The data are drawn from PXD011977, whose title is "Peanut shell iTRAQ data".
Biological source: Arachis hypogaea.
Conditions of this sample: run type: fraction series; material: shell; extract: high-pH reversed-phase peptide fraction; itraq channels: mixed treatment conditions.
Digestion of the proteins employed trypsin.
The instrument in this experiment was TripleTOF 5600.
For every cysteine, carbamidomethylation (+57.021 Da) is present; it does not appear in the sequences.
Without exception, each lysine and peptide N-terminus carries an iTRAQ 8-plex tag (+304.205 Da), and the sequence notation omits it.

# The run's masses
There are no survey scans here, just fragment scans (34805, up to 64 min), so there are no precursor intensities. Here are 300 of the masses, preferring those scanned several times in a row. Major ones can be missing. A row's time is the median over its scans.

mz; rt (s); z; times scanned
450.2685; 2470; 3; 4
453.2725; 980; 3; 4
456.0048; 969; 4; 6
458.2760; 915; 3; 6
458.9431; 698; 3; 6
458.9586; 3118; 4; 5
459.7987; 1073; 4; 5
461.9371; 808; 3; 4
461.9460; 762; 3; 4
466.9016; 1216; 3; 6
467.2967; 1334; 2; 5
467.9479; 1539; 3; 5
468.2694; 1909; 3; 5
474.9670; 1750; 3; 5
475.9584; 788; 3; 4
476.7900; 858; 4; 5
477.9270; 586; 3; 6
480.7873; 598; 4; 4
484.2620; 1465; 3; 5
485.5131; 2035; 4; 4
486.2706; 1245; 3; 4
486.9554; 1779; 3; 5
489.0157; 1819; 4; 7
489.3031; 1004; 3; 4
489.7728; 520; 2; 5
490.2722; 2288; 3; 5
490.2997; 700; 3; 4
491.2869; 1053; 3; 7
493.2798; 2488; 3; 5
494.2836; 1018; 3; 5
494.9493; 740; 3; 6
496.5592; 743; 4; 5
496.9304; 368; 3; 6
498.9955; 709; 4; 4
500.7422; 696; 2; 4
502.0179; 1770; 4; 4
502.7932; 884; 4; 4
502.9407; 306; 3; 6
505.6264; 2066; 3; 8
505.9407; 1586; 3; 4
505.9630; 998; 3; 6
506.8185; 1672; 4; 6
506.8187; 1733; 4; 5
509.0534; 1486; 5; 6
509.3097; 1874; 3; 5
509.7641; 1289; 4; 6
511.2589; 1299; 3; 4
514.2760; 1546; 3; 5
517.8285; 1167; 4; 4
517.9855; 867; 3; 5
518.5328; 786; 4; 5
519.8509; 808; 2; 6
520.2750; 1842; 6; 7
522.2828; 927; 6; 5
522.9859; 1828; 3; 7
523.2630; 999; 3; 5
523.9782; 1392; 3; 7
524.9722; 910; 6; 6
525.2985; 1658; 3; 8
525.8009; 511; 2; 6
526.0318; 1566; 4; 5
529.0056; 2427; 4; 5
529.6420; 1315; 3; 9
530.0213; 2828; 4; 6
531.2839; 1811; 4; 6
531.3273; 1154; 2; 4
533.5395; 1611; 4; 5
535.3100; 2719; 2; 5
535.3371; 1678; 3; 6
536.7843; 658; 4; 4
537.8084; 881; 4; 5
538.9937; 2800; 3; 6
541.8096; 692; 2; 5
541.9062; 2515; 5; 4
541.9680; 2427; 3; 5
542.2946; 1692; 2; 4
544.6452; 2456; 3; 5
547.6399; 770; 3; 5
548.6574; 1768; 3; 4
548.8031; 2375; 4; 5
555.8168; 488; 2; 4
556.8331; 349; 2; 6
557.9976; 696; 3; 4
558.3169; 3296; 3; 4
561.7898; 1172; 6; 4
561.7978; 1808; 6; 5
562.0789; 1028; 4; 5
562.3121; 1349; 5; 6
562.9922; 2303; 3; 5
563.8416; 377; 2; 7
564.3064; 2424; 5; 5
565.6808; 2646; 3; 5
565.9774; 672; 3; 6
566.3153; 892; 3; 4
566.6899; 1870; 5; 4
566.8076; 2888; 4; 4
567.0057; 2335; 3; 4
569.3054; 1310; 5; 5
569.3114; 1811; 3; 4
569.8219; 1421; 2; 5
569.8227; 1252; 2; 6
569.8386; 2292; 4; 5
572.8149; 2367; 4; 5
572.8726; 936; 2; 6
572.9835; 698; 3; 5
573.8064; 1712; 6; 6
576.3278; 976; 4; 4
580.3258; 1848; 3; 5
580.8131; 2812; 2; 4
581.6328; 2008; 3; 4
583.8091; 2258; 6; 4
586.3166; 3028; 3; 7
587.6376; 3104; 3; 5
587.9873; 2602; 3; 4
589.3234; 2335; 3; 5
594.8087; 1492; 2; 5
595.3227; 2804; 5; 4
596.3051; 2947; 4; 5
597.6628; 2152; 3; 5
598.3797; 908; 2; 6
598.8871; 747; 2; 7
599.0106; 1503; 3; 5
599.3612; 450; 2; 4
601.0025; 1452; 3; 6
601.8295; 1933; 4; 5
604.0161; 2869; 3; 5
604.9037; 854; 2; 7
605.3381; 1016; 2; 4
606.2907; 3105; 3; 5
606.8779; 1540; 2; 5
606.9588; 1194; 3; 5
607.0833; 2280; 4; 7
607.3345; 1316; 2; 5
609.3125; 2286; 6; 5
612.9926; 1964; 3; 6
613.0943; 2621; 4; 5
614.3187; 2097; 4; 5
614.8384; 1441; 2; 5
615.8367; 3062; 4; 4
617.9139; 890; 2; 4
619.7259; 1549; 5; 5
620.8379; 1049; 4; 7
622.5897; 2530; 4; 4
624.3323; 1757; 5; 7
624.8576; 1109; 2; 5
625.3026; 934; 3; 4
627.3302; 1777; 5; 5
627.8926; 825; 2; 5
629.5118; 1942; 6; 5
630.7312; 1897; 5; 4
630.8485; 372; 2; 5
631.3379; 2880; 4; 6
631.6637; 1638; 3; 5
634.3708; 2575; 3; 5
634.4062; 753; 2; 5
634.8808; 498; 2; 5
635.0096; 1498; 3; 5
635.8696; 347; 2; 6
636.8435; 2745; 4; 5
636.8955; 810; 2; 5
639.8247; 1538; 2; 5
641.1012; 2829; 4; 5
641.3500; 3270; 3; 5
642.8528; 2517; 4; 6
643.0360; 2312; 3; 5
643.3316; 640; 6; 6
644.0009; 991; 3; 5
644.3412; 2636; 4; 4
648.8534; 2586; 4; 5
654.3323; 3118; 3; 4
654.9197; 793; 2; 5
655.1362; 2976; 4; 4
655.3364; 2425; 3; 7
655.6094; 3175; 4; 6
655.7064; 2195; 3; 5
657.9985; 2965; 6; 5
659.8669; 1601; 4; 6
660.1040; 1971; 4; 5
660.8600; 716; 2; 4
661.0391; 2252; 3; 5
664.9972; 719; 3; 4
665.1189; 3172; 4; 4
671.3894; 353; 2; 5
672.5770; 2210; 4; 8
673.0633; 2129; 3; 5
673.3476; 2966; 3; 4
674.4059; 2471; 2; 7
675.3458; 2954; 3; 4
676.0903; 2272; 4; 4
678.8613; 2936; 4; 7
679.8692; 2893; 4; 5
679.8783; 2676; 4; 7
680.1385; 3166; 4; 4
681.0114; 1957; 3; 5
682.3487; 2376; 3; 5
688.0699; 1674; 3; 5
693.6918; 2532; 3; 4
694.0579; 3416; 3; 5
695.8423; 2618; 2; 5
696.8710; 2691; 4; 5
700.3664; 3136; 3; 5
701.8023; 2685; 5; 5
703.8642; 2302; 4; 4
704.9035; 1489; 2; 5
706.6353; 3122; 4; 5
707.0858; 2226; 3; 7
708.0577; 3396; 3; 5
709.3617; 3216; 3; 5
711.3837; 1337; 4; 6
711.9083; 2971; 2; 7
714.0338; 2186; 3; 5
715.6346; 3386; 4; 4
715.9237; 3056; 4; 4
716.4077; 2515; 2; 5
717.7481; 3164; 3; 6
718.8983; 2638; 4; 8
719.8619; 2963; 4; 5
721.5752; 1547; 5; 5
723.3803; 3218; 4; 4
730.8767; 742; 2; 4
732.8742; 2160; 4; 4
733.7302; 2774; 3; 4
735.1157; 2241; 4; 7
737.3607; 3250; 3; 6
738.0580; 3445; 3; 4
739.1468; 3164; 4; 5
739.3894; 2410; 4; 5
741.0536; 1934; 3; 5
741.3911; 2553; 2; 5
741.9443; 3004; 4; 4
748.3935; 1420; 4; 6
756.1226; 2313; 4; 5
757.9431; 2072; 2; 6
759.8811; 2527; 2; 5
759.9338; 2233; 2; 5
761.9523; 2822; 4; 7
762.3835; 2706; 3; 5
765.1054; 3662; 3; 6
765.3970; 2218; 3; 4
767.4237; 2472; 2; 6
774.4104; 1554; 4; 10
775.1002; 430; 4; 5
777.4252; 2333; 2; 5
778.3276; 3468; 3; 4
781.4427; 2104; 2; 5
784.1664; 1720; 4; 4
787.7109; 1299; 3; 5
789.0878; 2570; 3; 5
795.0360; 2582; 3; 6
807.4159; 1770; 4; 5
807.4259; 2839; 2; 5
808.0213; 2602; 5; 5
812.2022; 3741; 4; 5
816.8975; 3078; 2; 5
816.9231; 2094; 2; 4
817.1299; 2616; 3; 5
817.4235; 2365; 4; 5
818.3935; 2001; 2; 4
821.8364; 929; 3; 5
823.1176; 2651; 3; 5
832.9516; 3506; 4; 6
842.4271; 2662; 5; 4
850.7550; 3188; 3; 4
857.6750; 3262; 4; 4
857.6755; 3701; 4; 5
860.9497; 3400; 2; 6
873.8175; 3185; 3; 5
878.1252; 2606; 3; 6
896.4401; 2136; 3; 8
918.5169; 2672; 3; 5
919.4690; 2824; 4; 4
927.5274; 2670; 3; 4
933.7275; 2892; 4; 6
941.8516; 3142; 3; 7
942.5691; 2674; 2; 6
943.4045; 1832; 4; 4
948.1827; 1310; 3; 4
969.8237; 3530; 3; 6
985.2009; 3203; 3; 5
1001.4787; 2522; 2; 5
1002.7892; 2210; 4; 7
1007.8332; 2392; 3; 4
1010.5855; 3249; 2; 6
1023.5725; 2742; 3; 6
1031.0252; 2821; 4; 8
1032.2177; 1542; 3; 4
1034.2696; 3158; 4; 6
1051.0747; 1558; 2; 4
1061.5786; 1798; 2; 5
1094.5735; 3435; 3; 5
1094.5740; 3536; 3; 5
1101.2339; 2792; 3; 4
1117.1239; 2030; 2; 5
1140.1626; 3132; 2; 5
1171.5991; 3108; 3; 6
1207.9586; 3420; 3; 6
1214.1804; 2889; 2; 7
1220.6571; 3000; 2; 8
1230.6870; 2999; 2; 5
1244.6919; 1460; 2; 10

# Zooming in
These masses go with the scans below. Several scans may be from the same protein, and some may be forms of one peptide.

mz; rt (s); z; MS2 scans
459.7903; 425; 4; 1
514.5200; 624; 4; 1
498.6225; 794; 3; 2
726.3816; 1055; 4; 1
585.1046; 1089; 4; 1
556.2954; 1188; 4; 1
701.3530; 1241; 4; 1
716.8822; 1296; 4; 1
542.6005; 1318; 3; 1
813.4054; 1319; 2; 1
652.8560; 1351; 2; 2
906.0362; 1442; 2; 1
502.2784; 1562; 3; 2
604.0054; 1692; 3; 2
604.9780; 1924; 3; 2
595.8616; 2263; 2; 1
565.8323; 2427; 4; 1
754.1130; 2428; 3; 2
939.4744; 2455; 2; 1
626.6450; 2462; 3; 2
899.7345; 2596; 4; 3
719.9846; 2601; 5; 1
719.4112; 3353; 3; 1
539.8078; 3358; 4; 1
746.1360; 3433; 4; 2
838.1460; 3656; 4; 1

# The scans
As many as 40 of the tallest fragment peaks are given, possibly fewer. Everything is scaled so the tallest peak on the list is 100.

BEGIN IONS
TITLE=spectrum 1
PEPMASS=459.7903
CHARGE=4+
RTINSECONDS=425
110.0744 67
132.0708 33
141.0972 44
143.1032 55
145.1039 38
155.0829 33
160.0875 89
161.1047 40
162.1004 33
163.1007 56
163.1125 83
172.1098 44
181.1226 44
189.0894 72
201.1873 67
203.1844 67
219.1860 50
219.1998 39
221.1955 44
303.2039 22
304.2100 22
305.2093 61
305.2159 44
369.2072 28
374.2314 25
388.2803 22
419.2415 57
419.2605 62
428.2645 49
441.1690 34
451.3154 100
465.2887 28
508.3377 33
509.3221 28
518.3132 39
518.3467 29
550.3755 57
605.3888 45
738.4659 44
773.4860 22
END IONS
Putative IDs:
- NVIKPAPGK	40%
- NVLKPAPGK	20%
These differ only by I and L, which have the same mass.
From: DnaJ protein ERDJ3B (Ahy_B09g095314, A0A444XE94), if the peptide is right
Fragment ions (best match):
y3++: 303.20
b1: 419.26
y1: 451.32
y2: 508.34
y3: 605.39
y5: 773.49

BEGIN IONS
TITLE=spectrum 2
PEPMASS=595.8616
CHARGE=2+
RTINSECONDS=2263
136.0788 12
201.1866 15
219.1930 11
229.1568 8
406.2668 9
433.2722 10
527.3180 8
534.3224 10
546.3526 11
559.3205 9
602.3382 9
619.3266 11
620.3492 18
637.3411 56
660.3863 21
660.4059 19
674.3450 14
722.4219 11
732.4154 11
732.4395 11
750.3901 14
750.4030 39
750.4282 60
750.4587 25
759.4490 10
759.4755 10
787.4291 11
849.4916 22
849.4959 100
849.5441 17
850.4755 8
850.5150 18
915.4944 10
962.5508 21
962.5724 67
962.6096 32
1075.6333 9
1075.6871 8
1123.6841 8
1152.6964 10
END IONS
Putative IDs:
- TSGSIVLIP	99%
From: Probable quinone oxidoreductase (Ahy_A08g040710, A0A445C0E7)
Fragment ions:
y2: 229.16
b1: 406.27
b4-H2O: 619.33
b4: 637.34
b5-H2O: 732.42
b5: 750.43
b6: 849.50
b7: 962.57
b8: 1075.69
Apparently also in the isolation window: AGINVIQIDEAALR [z=3] - b2 433.27, b3 546.35, y5 559.32, y6 674.35, y7 787.43

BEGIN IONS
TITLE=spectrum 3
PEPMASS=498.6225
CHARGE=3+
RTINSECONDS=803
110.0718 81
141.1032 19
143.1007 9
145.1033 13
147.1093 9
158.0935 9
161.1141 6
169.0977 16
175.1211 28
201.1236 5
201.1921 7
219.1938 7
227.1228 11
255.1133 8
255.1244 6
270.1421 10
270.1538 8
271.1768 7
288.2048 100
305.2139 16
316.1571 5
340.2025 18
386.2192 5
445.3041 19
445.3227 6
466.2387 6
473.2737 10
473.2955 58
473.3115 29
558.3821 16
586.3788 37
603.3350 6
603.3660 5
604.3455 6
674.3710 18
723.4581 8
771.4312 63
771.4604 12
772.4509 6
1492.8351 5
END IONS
Putative IDs:
- PAIHPATVDLR	99%
From: Pyrophosphate--fructose 6-phosphate 1-phosphotransferase subunit alpha (PFP-ALPHA, A0A444XAW9)
Fragment ions:
Imm-H: 110.07
int PA-CO: 141.10
y1-NH3: 158.09
int PA: 169.10
y1: 175.12
int TV: 201.12
int PAT: 270.14
y2-NH3: 271.18
y2: 288.20
y7++: 386.22
a2: 445.30
b2: 473.30
a3: 558.38
b3: 586.38
y5: 603.34
y6: 674.37
b4: 723.46
y7: 771.43

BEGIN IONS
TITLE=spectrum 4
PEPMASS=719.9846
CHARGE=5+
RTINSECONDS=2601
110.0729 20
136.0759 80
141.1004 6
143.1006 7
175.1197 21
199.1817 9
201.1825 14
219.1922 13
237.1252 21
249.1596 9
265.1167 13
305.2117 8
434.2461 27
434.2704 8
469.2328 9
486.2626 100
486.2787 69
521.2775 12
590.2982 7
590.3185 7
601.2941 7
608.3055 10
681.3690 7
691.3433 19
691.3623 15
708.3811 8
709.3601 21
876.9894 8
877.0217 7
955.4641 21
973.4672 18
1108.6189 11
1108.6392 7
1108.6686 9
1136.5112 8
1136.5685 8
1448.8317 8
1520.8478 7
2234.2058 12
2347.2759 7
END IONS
Putative IDs:
- ESSTYTYLLADASHPDKPALLIDPVDR	90%
From: persulfide dioxygenase (Ahy_A07g037014, A0A445CHM7)
Fragment ions:
Imm-H: 110.07
Imm-Y: 136.08
y1: 175.12
int TY: 265.12
tag ion: 305.21
y4-NH3: 469.23
y4: 486.26
b2: 521.28
b3-H2O: 590.32
y5: 601.29
a4: 681.37
b4-H2O: 691.36
b4: 709.36
y13++: 877.02
b6-H2O: 955.46
b6: 973.47
y18-H2O++: 1108.62
y10: 1108.64
y18: 2234.21
y19: 2347.28

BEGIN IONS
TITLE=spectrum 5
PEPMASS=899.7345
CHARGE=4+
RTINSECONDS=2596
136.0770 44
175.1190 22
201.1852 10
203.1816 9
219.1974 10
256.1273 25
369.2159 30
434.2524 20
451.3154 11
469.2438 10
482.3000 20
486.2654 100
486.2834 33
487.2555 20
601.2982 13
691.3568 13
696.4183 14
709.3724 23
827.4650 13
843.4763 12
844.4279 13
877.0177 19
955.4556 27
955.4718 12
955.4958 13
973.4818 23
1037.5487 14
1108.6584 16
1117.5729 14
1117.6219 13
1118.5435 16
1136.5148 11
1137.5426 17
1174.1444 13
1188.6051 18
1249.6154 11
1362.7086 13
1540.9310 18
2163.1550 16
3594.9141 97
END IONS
The same neutral mass as scan 4, in a different charge state and at about the same time. The peaks in common include that scan's b4, b6, y1, y4, y5 and y13++.
Putative IDs:
- ESSTYTYLLADASHPDKPALLIDPVDR	90%
From: persulfide dioxygenase (Ahy_A07g037014, A0A445CHM7)
Fragment ions:
Imm-Y: 136.08
y1: 175.12
b1: 434.25
y4-NH3: 469.24
y4: 486.27
y5: 601.30
b4-H2O: 691.36
b4: 709.37
y7: 827.47
y13++: 877.02
b6-H2O: 955.47
b6: 973.48
b23+++: 1037.55
y18++: 1117.62
b7-H2O: 1118.54
y19++: 1174.14
b8: 1249.62
b9: 1362.71
y11: 1540.93
y17: 2163.16

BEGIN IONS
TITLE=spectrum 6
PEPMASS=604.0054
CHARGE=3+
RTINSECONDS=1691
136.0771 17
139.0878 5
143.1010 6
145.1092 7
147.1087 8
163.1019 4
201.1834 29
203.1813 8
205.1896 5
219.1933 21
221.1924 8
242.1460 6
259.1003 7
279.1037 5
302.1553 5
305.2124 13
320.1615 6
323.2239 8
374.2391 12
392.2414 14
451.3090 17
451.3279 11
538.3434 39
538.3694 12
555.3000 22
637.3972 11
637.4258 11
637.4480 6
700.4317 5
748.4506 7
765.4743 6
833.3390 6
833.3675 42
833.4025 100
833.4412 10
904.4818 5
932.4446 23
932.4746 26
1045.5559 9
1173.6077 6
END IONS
Putative IDs:
- SYYDVLQVSK	99%
From: DnaJ protein ERDJ3B (Ahy_B09g095314, A0A444XE94)
Fragment ions:
Imm-Y: 136.08
tag ion: 305.21
y4-H2O++: 374.24
b1: 392.24
y2: 538.34
b2: 555.30
y3: 637.43
y4-NH3: 748.45
y4: 765.47
b4: 833.40
b5: 932.47
b6: 1045.56
b7: 1173.61

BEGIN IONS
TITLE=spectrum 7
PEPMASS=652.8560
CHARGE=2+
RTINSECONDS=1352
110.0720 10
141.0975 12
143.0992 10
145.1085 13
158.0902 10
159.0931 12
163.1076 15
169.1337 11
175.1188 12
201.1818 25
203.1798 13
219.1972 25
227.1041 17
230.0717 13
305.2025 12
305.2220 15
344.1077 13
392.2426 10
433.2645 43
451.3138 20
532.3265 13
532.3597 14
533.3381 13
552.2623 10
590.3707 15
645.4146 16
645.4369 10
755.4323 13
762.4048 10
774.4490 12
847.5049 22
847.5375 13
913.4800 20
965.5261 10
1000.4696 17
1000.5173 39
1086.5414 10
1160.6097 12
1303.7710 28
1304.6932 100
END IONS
Putative IDs:
- SVVYETFR	85%
From: Allene oxide synthase (Ahy_A07g034371, A0A445CBQ5)
Fragment ions:
y1-NH3: 158.09
y1: 175.12
b1: 392.24
b3: 590.37
y7: 913.48
b6-H2O: 965.53

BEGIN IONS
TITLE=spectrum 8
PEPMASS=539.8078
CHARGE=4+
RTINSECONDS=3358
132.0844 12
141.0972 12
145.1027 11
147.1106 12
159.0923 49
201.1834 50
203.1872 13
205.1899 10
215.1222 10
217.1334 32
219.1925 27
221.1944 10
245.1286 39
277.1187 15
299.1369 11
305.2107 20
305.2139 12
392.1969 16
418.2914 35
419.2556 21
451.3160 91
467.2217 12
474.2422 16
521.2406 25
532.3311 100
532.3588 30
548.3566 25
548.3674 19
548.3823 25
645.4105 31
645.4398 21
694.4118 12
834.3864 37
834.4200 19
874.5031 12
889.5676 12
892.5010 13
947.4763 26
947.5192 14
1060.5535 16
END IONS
Putative IDs:
- LNLPFFEVPTGWK	90%
From: phosphoglucomutase (alpha-D-glucose-1,6-bisphosphate-dependent) (DS421_19g675230, A0A6B9VF09)
Fragment ions:
Imm-W: 159.09
tag ion: 305.21
int PFF: 392.20
b1: 418.29
y1: 451.32
int PFFE: 521.24
b2: 532.33
y3: 694.41
y5-H2O: 874.50

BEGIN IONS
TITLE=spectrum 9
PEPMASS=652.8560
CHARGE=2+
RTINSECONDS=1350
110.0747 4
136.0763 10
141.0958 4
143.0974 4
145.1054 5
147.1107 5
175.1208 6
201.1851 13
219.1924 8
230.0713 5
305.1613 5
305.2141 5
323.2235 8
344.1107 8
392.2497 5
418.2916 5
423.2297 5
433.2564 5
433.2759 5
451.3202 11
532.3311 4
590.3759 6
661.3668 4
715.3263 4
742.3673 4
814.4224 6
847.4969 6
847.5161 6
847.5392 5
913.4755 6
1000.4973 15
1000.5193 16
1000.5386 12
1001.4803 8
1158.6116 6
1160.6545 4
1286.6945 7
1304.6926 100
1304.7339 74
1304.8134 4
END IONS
The same precursor as scan 7 and at about the same time. Recurring here: that scan's b1, b3, y1 and y7.
Putative IDs:
- SVVYETFR	90%
From: Allene oxide synthase (Ahy_A07g034371, A0A445CBQ5)
Fragment ions:
Imm-Y: 136.08
y1: 175.12
y2-NH3: 305.16
tag ion: 305.21
b1: 392.25
y3: 423.23
b3: 590.38
y6: 814.42
y7: 913.48

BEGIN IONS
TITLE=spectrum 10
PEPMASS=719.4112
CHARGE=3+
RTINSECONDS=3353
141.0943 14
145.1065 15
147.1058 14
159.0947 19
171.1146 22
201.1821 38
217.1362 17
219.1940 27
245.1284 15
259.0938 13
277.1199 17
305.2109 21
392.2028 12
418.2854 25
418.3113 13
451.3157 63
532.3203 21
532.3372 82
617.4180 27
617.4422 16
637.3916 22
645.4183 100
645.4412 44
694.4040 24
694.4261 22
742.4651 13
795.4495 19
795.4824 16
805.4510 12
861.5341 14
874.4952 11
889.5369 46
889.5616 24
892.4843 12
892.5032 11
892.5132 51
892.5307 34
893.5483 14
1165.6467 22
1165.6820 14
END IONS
Putative IDs:
- LNLPFFEVPTGWK	99%
From: phosphoglucomutase (alpha-D-glucose-1,6-bisphosphate-dependent) (DS421_19g675230, A0A6B9VF09)
Fragment ions:
int PF: 245.13
tag ion: 305.21
y1: 451.32
b2: 532.34
a3: 617.42
y2: 637.39
b3: 645.42
b4: 742.47
y5-H2O: 874.50
b5: 889.54
y5: 892.51
b7: 1165.65

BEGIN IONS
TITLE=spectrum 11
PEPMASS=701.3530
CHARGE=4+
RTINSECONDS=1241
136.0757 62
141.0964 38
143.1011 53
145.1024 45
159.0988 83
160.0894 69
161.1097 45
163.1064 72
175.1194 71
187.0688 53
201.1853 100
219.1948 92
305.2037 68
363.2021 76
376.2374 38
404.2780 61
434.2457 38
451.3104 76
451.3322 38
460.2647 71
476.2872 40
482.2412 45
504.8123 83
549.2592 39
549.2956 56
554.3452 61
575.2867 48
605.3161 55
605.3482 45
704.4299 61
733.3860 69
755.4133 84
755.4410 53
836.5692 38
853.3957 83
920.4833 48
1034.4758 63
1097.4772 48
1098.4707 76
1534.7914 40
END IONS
Putative IDs:
- VKGDVAESDMQDGEQEITSR	99%
From: CLP protease regulatory subunit CLPX3 (DS421_19g657900, A0A6B9V9H3)
Fragment ions:
y1: 175.12
y3: 363.20
b1: 404.28
y4: 476.29
b4++: 504.81
b5++: 554.35
y5: 605.32
int KGD: 605.35
y6: 733.39
b9++: 755.41
b2: 836.57
y9: 1034.48

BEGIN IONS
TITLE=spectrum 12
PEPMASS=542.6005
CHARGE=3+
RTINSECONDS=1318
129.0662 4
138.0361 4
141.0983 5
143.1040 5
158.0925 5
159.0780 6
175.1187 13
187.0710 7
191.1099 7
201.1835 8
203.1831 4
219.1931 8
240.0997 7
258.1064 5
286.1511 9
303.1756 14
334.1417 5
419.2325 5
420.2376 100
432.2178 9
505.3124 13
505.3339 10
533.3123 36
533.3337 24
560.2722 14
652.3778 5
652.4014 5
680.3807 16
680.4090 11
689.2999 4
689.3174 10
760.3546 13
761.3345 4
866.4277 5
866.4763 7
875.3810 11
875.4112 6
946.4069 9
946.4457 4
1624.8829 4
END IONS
Putative IDs:
- DLFADAEQEQR	99%
From: Vesicle-fusing ATPase (Ahy_B03g063224, A0A444ZWR3)
Fragment ions:
y1-NH3: 158.09
y1: 175.12
int AD: 187.07
int EQ: 258.11
y2-NH3: 286.15
y2: 303.18
b1: 420.24
y3: 432.22
y4: 560.27
y5: 689.32
y6: 760.35
y7: 875.38

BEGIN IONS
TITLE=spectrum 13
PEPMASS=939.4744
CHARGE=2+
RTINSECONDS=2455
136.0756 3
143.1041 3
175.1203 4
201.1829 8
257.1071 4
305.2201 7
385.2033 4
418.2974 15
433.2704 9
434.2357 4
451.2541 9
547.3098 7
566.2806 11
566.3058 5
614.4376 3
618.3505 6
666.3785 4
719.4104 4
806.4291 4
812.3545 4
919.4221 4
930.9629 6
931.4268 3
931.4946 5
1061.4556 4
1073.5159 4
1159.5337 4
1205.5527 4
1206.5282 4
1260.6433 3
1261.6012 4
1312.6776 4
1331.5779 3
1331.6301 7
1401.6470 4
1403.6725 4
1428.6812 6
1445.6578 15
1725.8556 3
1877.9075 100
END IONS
Putative IDs:
- QNATSFLMDDIYR	99%
From: Pyrophosphate--fructose 6-phosphate 1-phosphotransferase subunit alpha (PFP-ALPHA, A0A444XAW9)
Fragment ions:
Imm-Y: 136.08
y1: 175.12
b1: 433.27
y3-NH3: 434.24
b2: 547.31
b3: 618.35
b4: 719.41
b5: 806.43
y6: 812.35
p-NH3++: 930.96
y9: 1159.53
y11: 1331.63
y12: 1445.66

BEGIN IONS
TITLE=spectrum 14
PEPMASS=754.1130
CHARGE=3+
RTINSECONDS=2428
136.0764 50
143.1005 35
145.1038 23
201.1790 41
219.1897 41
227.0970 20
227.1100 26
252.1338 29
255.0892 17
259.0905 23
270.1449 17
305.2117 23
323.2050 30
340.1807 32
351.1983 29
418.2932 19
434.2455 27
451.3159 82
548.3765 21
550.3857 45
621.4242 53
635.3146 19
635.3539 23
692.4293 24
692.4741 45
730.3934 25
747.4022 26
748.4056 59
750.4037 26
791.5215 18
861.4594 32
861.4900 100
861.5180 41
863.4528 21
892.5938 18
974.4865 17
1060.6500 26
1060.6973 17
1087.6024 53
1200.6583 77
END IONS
Putative IDs:
- ENSIIPEIPATVAAVK	99%
From: quinol--cytochrome-c reductase (Ahy_B06g084479, A0A444YS04)
Fragment ions:
int PAT-H2O: 252.13
int PAT: 270.14
tag ion: 305.21
b1: 434.25
y1: 451.32
y2: 550.39
y3: 621.42
b3: 635.31
y4: 692.47
b4-H2O: 730.39
b4: 748.41
y5: 791.52
b5: 861.49
y6: 892.59
y8: 1060.65
b7: 1087.60
b8: 1200.66

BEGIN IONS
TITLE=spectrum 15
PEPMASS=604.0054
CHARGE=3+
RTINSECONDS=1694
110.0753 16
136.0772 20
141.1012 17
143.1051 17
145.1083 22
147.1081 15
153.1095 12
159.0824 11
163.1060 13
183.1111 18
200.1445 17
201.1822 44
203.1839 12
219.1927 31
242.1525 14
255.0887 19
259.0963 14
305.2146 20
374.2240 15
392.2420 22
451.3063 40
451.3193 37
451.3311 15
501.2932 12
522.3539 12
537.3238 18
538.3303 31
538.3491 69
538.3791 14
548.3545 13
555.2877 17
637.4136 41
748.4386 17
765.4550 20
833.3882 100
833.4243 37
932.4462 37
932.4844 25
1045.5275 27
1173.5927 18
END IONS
The same precursor as scan 6 and at about the same time. Recurring here: scan 6's b1, b4, b5, b7, y2 and y3.
Putative IDs:
- SYYDVLQVSK	99%
From: DnaJ protein ERDJ3B (Ahy_B09g095314, A0A444XE94)
Fragment ions:
Imm-Y: 136.08
b1: 392.24
y1: 451.32
y2: 538.35
y3: 637.41
y4-NH3: 748.44
b4: 833.39
b5: 932.48
b6: 1045.53
b7: 1173.59

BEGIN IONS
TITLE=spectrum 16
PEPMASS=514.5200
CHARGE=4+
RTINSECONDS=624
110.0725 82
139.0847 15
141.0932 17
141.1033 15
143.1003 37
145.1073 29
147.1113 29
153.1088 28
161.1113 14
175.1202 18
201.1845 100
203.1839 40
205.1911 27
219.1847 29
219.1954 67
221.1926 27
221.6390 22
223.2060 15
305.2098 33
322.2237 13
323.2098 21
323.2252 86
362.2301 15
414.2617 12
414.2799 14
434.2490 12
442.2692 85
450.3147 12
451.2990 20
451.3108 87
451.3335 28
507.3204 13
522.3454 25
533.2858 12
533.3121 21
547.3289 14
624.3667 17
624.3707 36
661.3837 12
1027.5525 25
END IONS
Putative IDs: no confident match

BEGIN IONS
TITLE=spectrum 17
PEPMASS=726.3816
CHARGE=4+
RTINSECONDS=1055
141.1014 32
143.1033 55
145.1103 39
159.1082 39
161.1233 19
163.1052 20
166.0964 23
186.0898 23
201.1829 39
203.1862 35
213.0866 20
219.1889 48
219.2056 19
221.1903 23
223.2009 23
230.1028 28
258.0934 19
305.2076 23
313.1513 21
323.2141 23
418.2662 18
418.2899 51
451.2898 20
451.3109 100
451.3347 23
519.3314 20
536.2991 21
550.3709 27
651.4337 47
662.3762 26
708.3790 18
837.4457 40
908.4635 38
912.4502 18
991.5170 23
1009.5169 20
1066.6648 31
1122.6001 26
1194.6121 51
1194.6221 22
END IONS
Putative IDs:
- ITCTGATNAGVTQPCTGASVTVK	90%
From: Expansin-like EG45 domain-containing protein (Ahy_B02g059729, A0A445AH18)
Fragment ions:
b1: 418.29
y1: 451.31
b2: 519.33
y3: 651.43
y10++: 662.38
b5: 837.45
b6: 908.46
b7-H2O: 991.52
b7: 1009.52
b9: 1194.61

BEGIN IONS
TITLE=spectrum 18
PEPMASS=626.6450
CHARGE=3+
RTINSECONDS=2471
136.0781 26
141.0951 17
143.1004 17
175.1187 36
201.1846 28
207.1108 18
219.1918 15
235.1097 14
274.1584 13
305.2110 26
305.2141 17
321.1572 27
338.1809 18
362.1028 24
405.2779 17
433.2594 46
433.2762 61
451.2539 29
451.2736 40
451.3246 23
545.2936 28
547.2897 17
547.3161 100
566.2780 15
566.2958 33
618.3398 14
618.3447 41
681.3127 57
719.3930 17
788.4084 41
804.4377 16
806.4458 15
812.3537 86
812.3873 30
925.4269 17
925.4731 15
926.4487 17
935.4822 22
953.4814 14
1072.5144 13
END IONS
Same neutral mass as scan 13, at another charge and at about the same time. Recurring here: that scan's b1, b2, b3, b5, y1 and y6.
Putative IDs:
- QNATSFLMDDIYR	99%
From: Pyrophosphate--fructose 6-phosphate 1-phosphotransferase subunit alpha (PFP-ALPHA, A0A444XAW9)
Fragment ions:
Imm-Y: 136.08
y1: 175.12
tag ion: 305.21
y2-NH3: 321.16
y2: 338.18
int MDD: 362.10
a1: 405.28
b1: 433.28
y3: 451.27
b2: 547.32
y4: 566.30
b3: 618.34
y5: 681.31
b4: 719.39
b5-H2O: 788.41
b5: 806.45
y6: 812.35
y7: 925.43
b6-H2O: 935.48
b6: 953.48
y8: 1072.51

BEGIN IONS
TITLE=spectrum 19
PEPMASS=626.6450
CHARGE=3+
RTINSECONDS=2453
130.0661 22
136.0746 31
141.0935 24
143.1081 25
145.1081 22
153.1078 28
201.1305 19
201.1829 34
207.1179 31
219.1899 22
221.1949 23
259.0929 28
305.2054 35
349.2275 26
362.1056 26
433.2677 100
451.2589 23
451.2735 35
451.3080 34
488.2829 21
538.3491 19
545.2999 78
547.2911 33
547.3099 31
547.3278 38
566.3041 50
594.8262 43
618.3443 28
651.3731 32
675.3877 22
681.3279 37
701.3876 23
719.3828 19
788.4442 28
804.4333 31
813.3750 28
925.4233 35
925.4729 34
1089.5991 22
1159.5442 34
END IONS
The same precursor as scan 18 and at about the same time. Recurring here: scan 18's b1, b2, b3, y3, y4 and y5.
Putative IDs:
- QNATSFLMDDIYR	99%
From: Pyrophosphate--fructose 6-phosphate 1-phosphotransferase subunit alpha (PFP-ALPHA, A0A444XAW9)
Fragment ions:
Imm-Y: 136.07
b1: 433.27
y3: 451.27
b2: 547.31
y4: 566.30
b3: 618.34
y5: 681.33
b4-H2O: 701.39
y9: 1159.54

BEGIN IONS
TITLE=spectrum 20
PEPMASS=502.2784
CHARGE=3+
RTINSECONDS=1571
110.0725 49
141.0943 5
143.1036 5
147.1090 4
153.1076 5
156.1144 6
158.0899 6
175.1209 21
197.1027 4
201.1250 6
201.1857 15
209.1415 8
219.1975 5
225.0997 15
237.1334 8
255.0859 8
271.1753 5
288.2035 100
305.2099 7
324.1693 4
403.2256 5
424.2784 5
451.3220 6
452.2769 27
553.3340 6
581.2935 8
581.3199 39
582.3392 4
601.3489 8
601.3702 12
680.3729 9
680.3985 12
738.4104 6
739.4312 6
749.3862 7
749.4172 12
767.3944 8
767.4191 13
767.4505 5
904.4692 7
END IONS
Putative IDs:
- FEVSHVVDLR	99%
From: Legume lectin domain-containing protein (Ahy_B09g098981, A0A444XSK8)
Fragment ions:
Imm-H: 110.07
y1-NH3: 158.09
y1: 175.12
int HV: 237.13
y2-NH3: 271.18
y2: 288.20
tag ion: 305.21
y3: 403.23
a1: 424.28
b1: 452.28
a2: 553.33
b2: 581.32
y5: 601.37
b3: 680.40
y6: 738.41
b4-H2O: 749.42
b4: 767.42
b5: 904.47

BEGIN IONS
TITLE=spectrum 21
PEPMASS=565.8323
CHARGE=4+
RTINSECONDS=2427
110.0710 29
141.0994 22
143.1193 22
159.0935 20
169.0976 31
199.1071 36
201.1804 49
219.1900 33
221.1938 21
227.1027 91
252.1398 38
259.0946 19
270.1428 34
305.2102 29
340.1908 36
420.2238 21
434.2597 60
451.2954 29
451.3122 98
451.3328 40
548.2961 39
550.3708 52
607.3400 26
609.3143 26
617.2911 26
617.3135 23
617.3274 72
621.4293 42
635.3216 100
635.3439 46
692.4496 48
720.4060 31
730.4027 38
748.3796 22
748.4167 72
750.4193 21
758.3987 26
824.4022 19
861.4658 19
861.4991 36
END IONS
Same neutral mass as scan 14, at another charge and at about the same time. Shared peaks include scan 14's b3, b4, b5, y1 and y3.
Putative IDs:
- ENSIIPEIPATVAAVK	99%
From: quinol--cytochrome-c reductase (Ahy_B06g084479, A0A444YS04)
Fragment ions:
int PAT: 270.14
tag ion: 305.21
b1: 434.26
y1: 451.31
b2: 548.30
a3: 607.34
b3-H2O: 617.31
y3: 621.43
b3: 635.32
y4: 692.45
b4-H2O: 730.40
b4: 748.42
b5: 861.50

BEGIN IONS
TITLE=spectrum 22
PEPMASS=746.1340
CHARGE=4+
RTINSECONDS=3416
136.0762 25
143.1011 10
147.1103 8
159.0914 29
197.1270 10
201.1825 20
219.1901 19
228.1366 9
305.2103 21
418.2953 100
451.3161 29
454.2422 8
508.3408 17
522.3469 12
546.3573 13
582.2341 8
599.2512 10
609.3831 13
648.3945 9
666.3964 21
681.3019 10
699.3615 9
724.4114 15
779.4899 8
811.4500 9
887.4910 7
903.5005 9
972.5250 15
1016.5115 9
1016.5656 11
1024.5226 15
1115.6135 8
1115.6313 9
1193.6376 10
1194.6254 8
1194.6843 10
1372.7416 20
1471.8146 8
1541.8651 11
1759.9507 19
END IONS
Putative IDs:
- LQLDESSPFVDLTDMVYSDAK	90%
From: Glucose/Sorbosone dehydrogenase domain-containing protein (Ahy_B01g057060, A0A445B069)
Fragment ions:
Imm-Y: 136.08
tag ion: 305.21
b1: 418.30
y1: 451.32
y2: 522.35
b2: 546.36
y4: 724.41
y5: 887.49
b5: 903.50
b6-H2O: 972.53

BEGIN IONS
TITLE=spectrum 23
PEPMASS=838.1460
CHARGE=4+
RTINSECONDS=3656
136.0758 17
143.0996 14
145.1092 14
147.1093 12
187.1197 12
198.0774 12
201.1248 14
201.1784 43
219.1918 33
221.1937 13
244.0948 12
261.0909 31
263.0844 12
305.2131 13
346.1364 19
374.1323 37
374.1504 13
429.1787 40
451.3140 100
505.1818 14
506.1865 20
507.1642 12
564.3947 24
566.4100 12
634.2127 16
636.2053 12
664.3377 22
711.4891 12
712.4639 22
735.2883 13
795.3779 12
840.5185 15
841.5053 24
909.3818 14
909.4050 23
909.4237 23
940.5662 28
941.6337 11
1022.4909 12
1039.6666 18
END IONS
Putative IDs:
- GGGMGMNIQDIFSSFFGGGSMEEEEK	60%
From: a variant or close relative of DnaJ protein ERDJ3B (Ahy_B09g095314, A0A444XE94), if the peptide is right
Fragment ions:
tag ion: 305.21
y1: 451.31
b5: 664.34
b6: 795.38
b7: 909.42
b8: 1022.49

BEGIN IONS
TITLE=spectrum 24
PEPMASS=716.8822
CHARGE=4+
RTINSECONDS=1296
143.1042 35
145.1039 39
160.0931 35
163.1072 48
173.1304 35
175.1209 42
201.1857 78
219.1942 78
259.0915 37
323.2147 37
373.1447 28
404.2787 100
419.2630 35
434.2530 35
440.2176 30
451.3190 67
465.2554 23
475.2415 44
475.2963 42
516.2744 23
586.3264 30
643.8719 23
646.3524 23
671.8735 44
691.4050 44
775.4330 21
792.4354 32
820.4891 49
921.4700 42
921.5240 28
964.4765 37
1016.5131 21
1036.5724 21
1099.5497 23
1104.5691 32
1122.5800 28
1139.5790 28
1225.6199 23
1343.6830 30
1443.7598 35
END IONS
Putative IDs:
- VTWTENSVTVTGPPRDPSGQK	90%
From: a variant or close relative of 3-phosphoshikimate 1-carboxyvinyltransferase (Ahy_A02g006334, A0A445E9D3)
Fragment ions:
b1: 404.28
y1: 451.32
y8-NH3++: 586.33
y10++: 671.87
b3: 691.41
y5: 820.49
b7-H2O: 1104.57
b7: 1122.58
y11: 1443.76

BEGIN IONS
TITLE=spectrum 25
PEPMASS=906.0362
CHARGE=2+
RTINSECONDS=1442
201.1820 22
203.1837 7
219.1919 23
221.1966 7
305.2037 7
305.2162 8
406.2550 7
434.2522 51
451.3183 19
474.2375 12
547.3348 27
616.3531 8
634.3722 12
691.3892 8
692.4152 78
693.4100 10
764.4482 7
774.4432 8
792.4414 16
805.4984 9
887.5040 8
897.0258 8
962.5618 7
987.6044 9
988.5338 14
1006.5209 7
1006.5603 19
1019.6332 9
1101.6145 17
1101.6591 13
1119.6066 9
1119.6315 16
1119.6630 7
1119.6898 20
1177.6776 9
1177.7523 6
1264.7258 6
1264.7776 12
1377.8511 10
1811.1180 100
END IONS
Putative IDs:
- EISGTITLPGSK	99%
From: 3-phosphoshikimate 1-carboxyvinyltransferase (Ahy_A02g006334, A0A445E9D3)
Fragment ions:
a1: 406.26
b1: 434.25
y1: 451.32
b2: 547.33
b3-H2O: 616.35
b3: 634.37
b4: 691.39
y4: 692.42
b5-H2O: 774.44
b5: 792.44
y5: 805.50
b6-H2O: 887.50
p-H2O++: 897.03
b7: 1006.56
y7: 1019.63
b8-H2O: 1101.66
b8: 1119.66
y10: 1264.73
y11: 1377.85

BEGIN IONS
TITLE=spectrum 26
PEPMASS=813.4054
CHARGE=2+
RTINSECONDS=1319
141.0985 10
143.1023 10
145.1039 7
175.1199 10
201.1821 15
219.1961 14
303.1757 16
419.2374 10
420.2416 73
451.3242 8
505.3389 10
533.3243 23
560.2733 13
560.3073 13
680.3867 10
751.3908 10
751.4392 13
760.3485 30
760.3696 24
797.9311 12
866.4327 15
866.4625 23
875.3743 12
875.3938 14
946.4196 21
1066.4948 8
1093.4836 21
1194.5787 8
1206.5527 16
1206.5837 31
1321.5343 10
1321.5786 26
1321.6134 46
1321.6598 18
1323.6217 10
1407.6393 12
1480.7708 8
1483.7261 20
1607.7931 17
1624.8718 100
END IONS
The same neutral mass as scan 12, at another charge and at about the same time. Shared peaks include scan 12's b1, y1, y2, y4, y6 and y7.
Putative IDs:
- DLFADAEQEQR	99%
From: Vesicle-fusing ATPase (Ahy_B03g063224, A0A444ZWR3)
Fragment ions:
y1: 175.12
y2: 303.18
b1: 420.24
b2: 533.32
y4: 560.27
b3: 680.39
b4: 751.44
y6: 760.35
b5: 866.46
y7: 875.39
y8: 946.42
y9: 1093.48
b8: 1194.58
y10: 1206.58
b9: 1323.62

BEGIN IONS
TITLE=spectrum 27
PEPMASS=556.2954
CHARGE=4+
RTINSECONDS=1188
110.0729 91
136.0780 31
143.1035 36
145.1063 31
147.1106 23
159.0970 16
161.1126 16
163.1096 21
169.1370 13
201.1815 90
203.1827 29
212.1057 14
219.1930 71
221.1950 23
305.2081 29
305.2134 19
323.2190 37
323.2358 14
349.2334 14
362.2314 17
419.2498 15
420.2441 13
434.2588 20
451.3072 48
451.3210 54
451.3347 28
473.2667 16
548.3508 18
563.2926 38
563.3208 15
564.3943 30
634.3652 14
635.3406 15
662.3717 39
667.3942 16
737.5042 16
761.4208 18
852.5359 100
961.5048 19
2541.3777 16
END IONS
Putative IDs:
- EEVVAEVNGGAPVTDK	80%
From: Selenoprotein H (Ahy_A06g030326, A0A445CVW9), if the peptide is right
Fragment ions:
tag ion: 305.21
b1: 434.26
y1: 451.32
b2: 563.29
a3: 634.37
b3: 662.37
y3: 667.39
b4: 761.42
b6: 961.50

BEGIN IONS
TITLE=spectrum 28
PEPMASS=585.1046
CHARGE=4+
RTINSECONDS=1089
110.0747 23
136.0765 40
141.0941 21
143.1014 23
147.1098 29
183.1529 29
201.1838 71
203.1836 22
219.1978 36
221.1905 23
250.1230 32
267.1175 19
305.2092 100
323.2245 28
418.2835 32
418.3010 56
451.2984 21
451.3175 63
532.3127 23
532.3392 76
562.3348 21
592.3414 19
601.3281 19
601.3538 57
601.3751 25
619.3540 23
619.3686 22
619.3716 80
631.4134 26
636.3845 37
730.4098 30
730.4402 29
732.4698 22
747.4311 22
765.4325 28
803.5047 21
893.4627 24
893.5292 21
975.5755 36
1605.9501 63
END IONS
Putative IDs:
- INSIPTKPIEGQK	99%
From: phosphoglucomutase (alpha-D-glucose-1,6-bisphosphate-dependent) (DS421_19g675230, A0A6B9VF09)
Fragment ions:
b1: 418.30
y1: 451.32
b2: 532.34
b3-H2O: 601.35
b3: 619.37
b4: 732.47
y4-H2O: 747.43
y4: 765.43
y9++: 803.50
y6: 975.58
y9: 1605.95

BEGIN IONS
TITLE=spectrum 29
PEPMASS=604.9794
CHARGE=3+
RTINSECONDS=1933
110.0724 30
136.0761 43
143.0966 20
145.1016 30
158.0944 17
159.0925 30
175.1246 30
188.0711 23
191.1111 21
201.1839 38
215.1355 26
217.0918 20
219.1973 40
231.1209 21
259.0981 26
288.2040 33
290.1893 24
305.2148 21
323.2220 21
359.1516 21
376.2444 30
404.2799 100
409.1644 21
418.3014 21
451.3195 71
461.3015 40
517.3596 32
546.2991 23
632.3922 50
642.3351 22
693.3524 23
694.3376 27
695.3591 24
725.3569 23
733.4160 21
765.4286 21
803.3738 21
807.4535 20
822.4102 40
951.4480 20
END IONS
Putative IDs:
- VIDTQEEFEEIR isolated at M+1	95%
From: MBD domain-containing protein (Ahy_A02g006042, A0A445E8N3)
Fragment ions:
y1-NH3: 158.09
y2: 288.20
tag ion: 305.21
b1: 404.28
b2: 517.36
y4: 546.30
b3: 632.39
y5: 693.35
y6: 822.41
y7: 951.45

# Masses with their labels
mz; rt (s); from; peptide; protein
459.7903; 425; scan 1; NVIKPAPGK (only a guess); DnaJ protein ERDJ3B (A0A444XE94), if the peptide is right
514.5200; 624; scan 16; unassigned; -
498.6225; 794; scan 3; PAIHPATVDLR; PFP-ALPHA
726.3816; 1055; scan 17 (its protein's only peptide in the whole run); ITCTGATNAGVTQPCTGASVTVK; Expansin-like EG45 domain-containing protein (A0A445AH18) (rests on one peptide)
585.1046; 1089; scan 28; INSIPTKPIEGQK; phosphoglucomutase (alpha-D-glucose-1,6-bisphosphate-dependent) (A0A6B9VF09)
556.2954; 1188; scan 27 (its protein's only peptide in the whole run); EEVVAEVNGGAPVTDK (uncertain); Selenoprotein H (A0A445CVW9), if the peptide is right (rests on one peptide)
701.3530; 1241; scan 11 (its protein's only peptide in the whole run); VKGDVAESDMQDGEQEITSR; CLP protease regulatory subunit CLPX3 (A0A6B9V9H3) (rests on one peptide)
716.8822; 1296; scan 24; VTWTENSVTVTGPPRDPSGQK; a variant or close relative of 3-phosphoshikimate 1-carboxyvinyltransferase (A0A445E9D3)
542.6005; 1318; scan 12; DLFADAEQEQR; Vesicle-fusing ATPase (A0A444ZWR3)
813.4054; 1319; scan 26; DLFADAEQEQR; Vesicle-fusing ATPase (A0A444ZWR3)
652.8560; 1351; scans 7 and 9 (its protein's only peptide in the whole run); SVVYETFR; Allene oxide synthase (A0A445CBQ5) (rests on one peptide)
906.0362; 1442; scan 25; EISGTITLPGSK; 3-phosphoshikimate 1-carboxyvinyltransferase (A0A445E9D3)
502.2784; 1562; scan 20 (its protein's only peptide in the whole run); FEVSHVVDLR; Legume lectin domain-containing protein (A0A444XSK8) (rests on one peptide)
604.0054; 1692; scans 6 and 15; SYYDVLQVSK; DnaJ protein ERDJ3B (A0A444XE94)
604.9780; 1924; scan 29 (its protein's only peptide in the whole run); VIDTQEEFEEIR isolated at M+1; MBD domain-containing protein (A0A445E8N3) (rests on one peptide)
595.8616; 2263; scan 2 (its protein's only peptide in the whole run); TSGSIVLIP; Probable quinone oxidoreductase (A0A445C0E7) (rests on one peptide)
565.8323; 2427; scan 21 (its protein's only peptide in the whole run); ENSIIPEIPATVAAVK; quinol--cytochrome-c reductase (A0A444YS04) (rests on one peptide)
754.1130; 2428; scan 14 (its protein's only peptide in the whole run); ENSIIPEIPATVAAVK; quinol--cytochrome-c reductase (A0A444YS04) (rests on one peptide)
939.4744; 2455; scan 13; QNATSFLMDDIYR; PFP-ALPHA
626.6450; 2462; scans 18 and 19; QNATSFLMDDIYR; PFP-ALPHA
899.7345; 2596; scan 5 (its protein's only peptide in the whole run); ESSTYTYLLADASHPDKPALLIDPVDR; persulfide dioxygenase (A0A445CHM7) (rests on one peptide)
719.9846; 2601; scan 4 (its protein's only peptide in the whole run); ESSTYTYLLADASHPDKPALLIDPVDR; persulfide dioxygenase (A0A445CHM7) (rests on one peptide)
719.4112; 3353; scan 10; LNLPFFEVPTGWK; phosphoglucomutase (alpha-D-glucose-1,6-bisphosphate-dependent) (A0A6B9VF09)
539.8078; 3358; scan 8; LNLPFFEVPTGWK; phosphoglucomutase (alpha-D-glucose-1,6-bisphosphate-dependent) (A0A6B9VF09)
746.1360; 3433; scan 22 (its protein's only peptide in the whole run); LQLDESSPFVDLTDMVYSDAK; Glucose/Sorbosone dehydrogenase domain-containing protein (A0A445B069) (rests on one peptide)
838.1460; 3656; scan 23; GGGMGMNIQDIFSSFFGGGSMEEEEK (uncertain); a variant or close relative of DnaJ protein ERDJ3B (A0A444XE94), if the peptide is right

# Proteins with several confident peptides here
- Scans 3, 13, 18 and 19: 2 peptides of Pyrophosphate--fructose 6-phosphate 1-phosphotransferase subunit alpha (PFP-ALPHA, A0A444XAW9). These scans cover residues 540-550 and 559-571 of its 652 residues.
- Scans 8, 10 and 28: 2 peptides of phosphoglucomutase (alpha-D-glucose-1,6-bisphosphate-dependent) (DS421_19g675230, A0A6B9VF09). These scans cover residues 74-86 and 410-422 of its 628 residues.
- Scans 24 and 25: 2 peptides of 3-phosphoshikimate 1-carboxyvinyltransferase (Ahy_A02g006334, A0A445E9D3) or of its close relatives.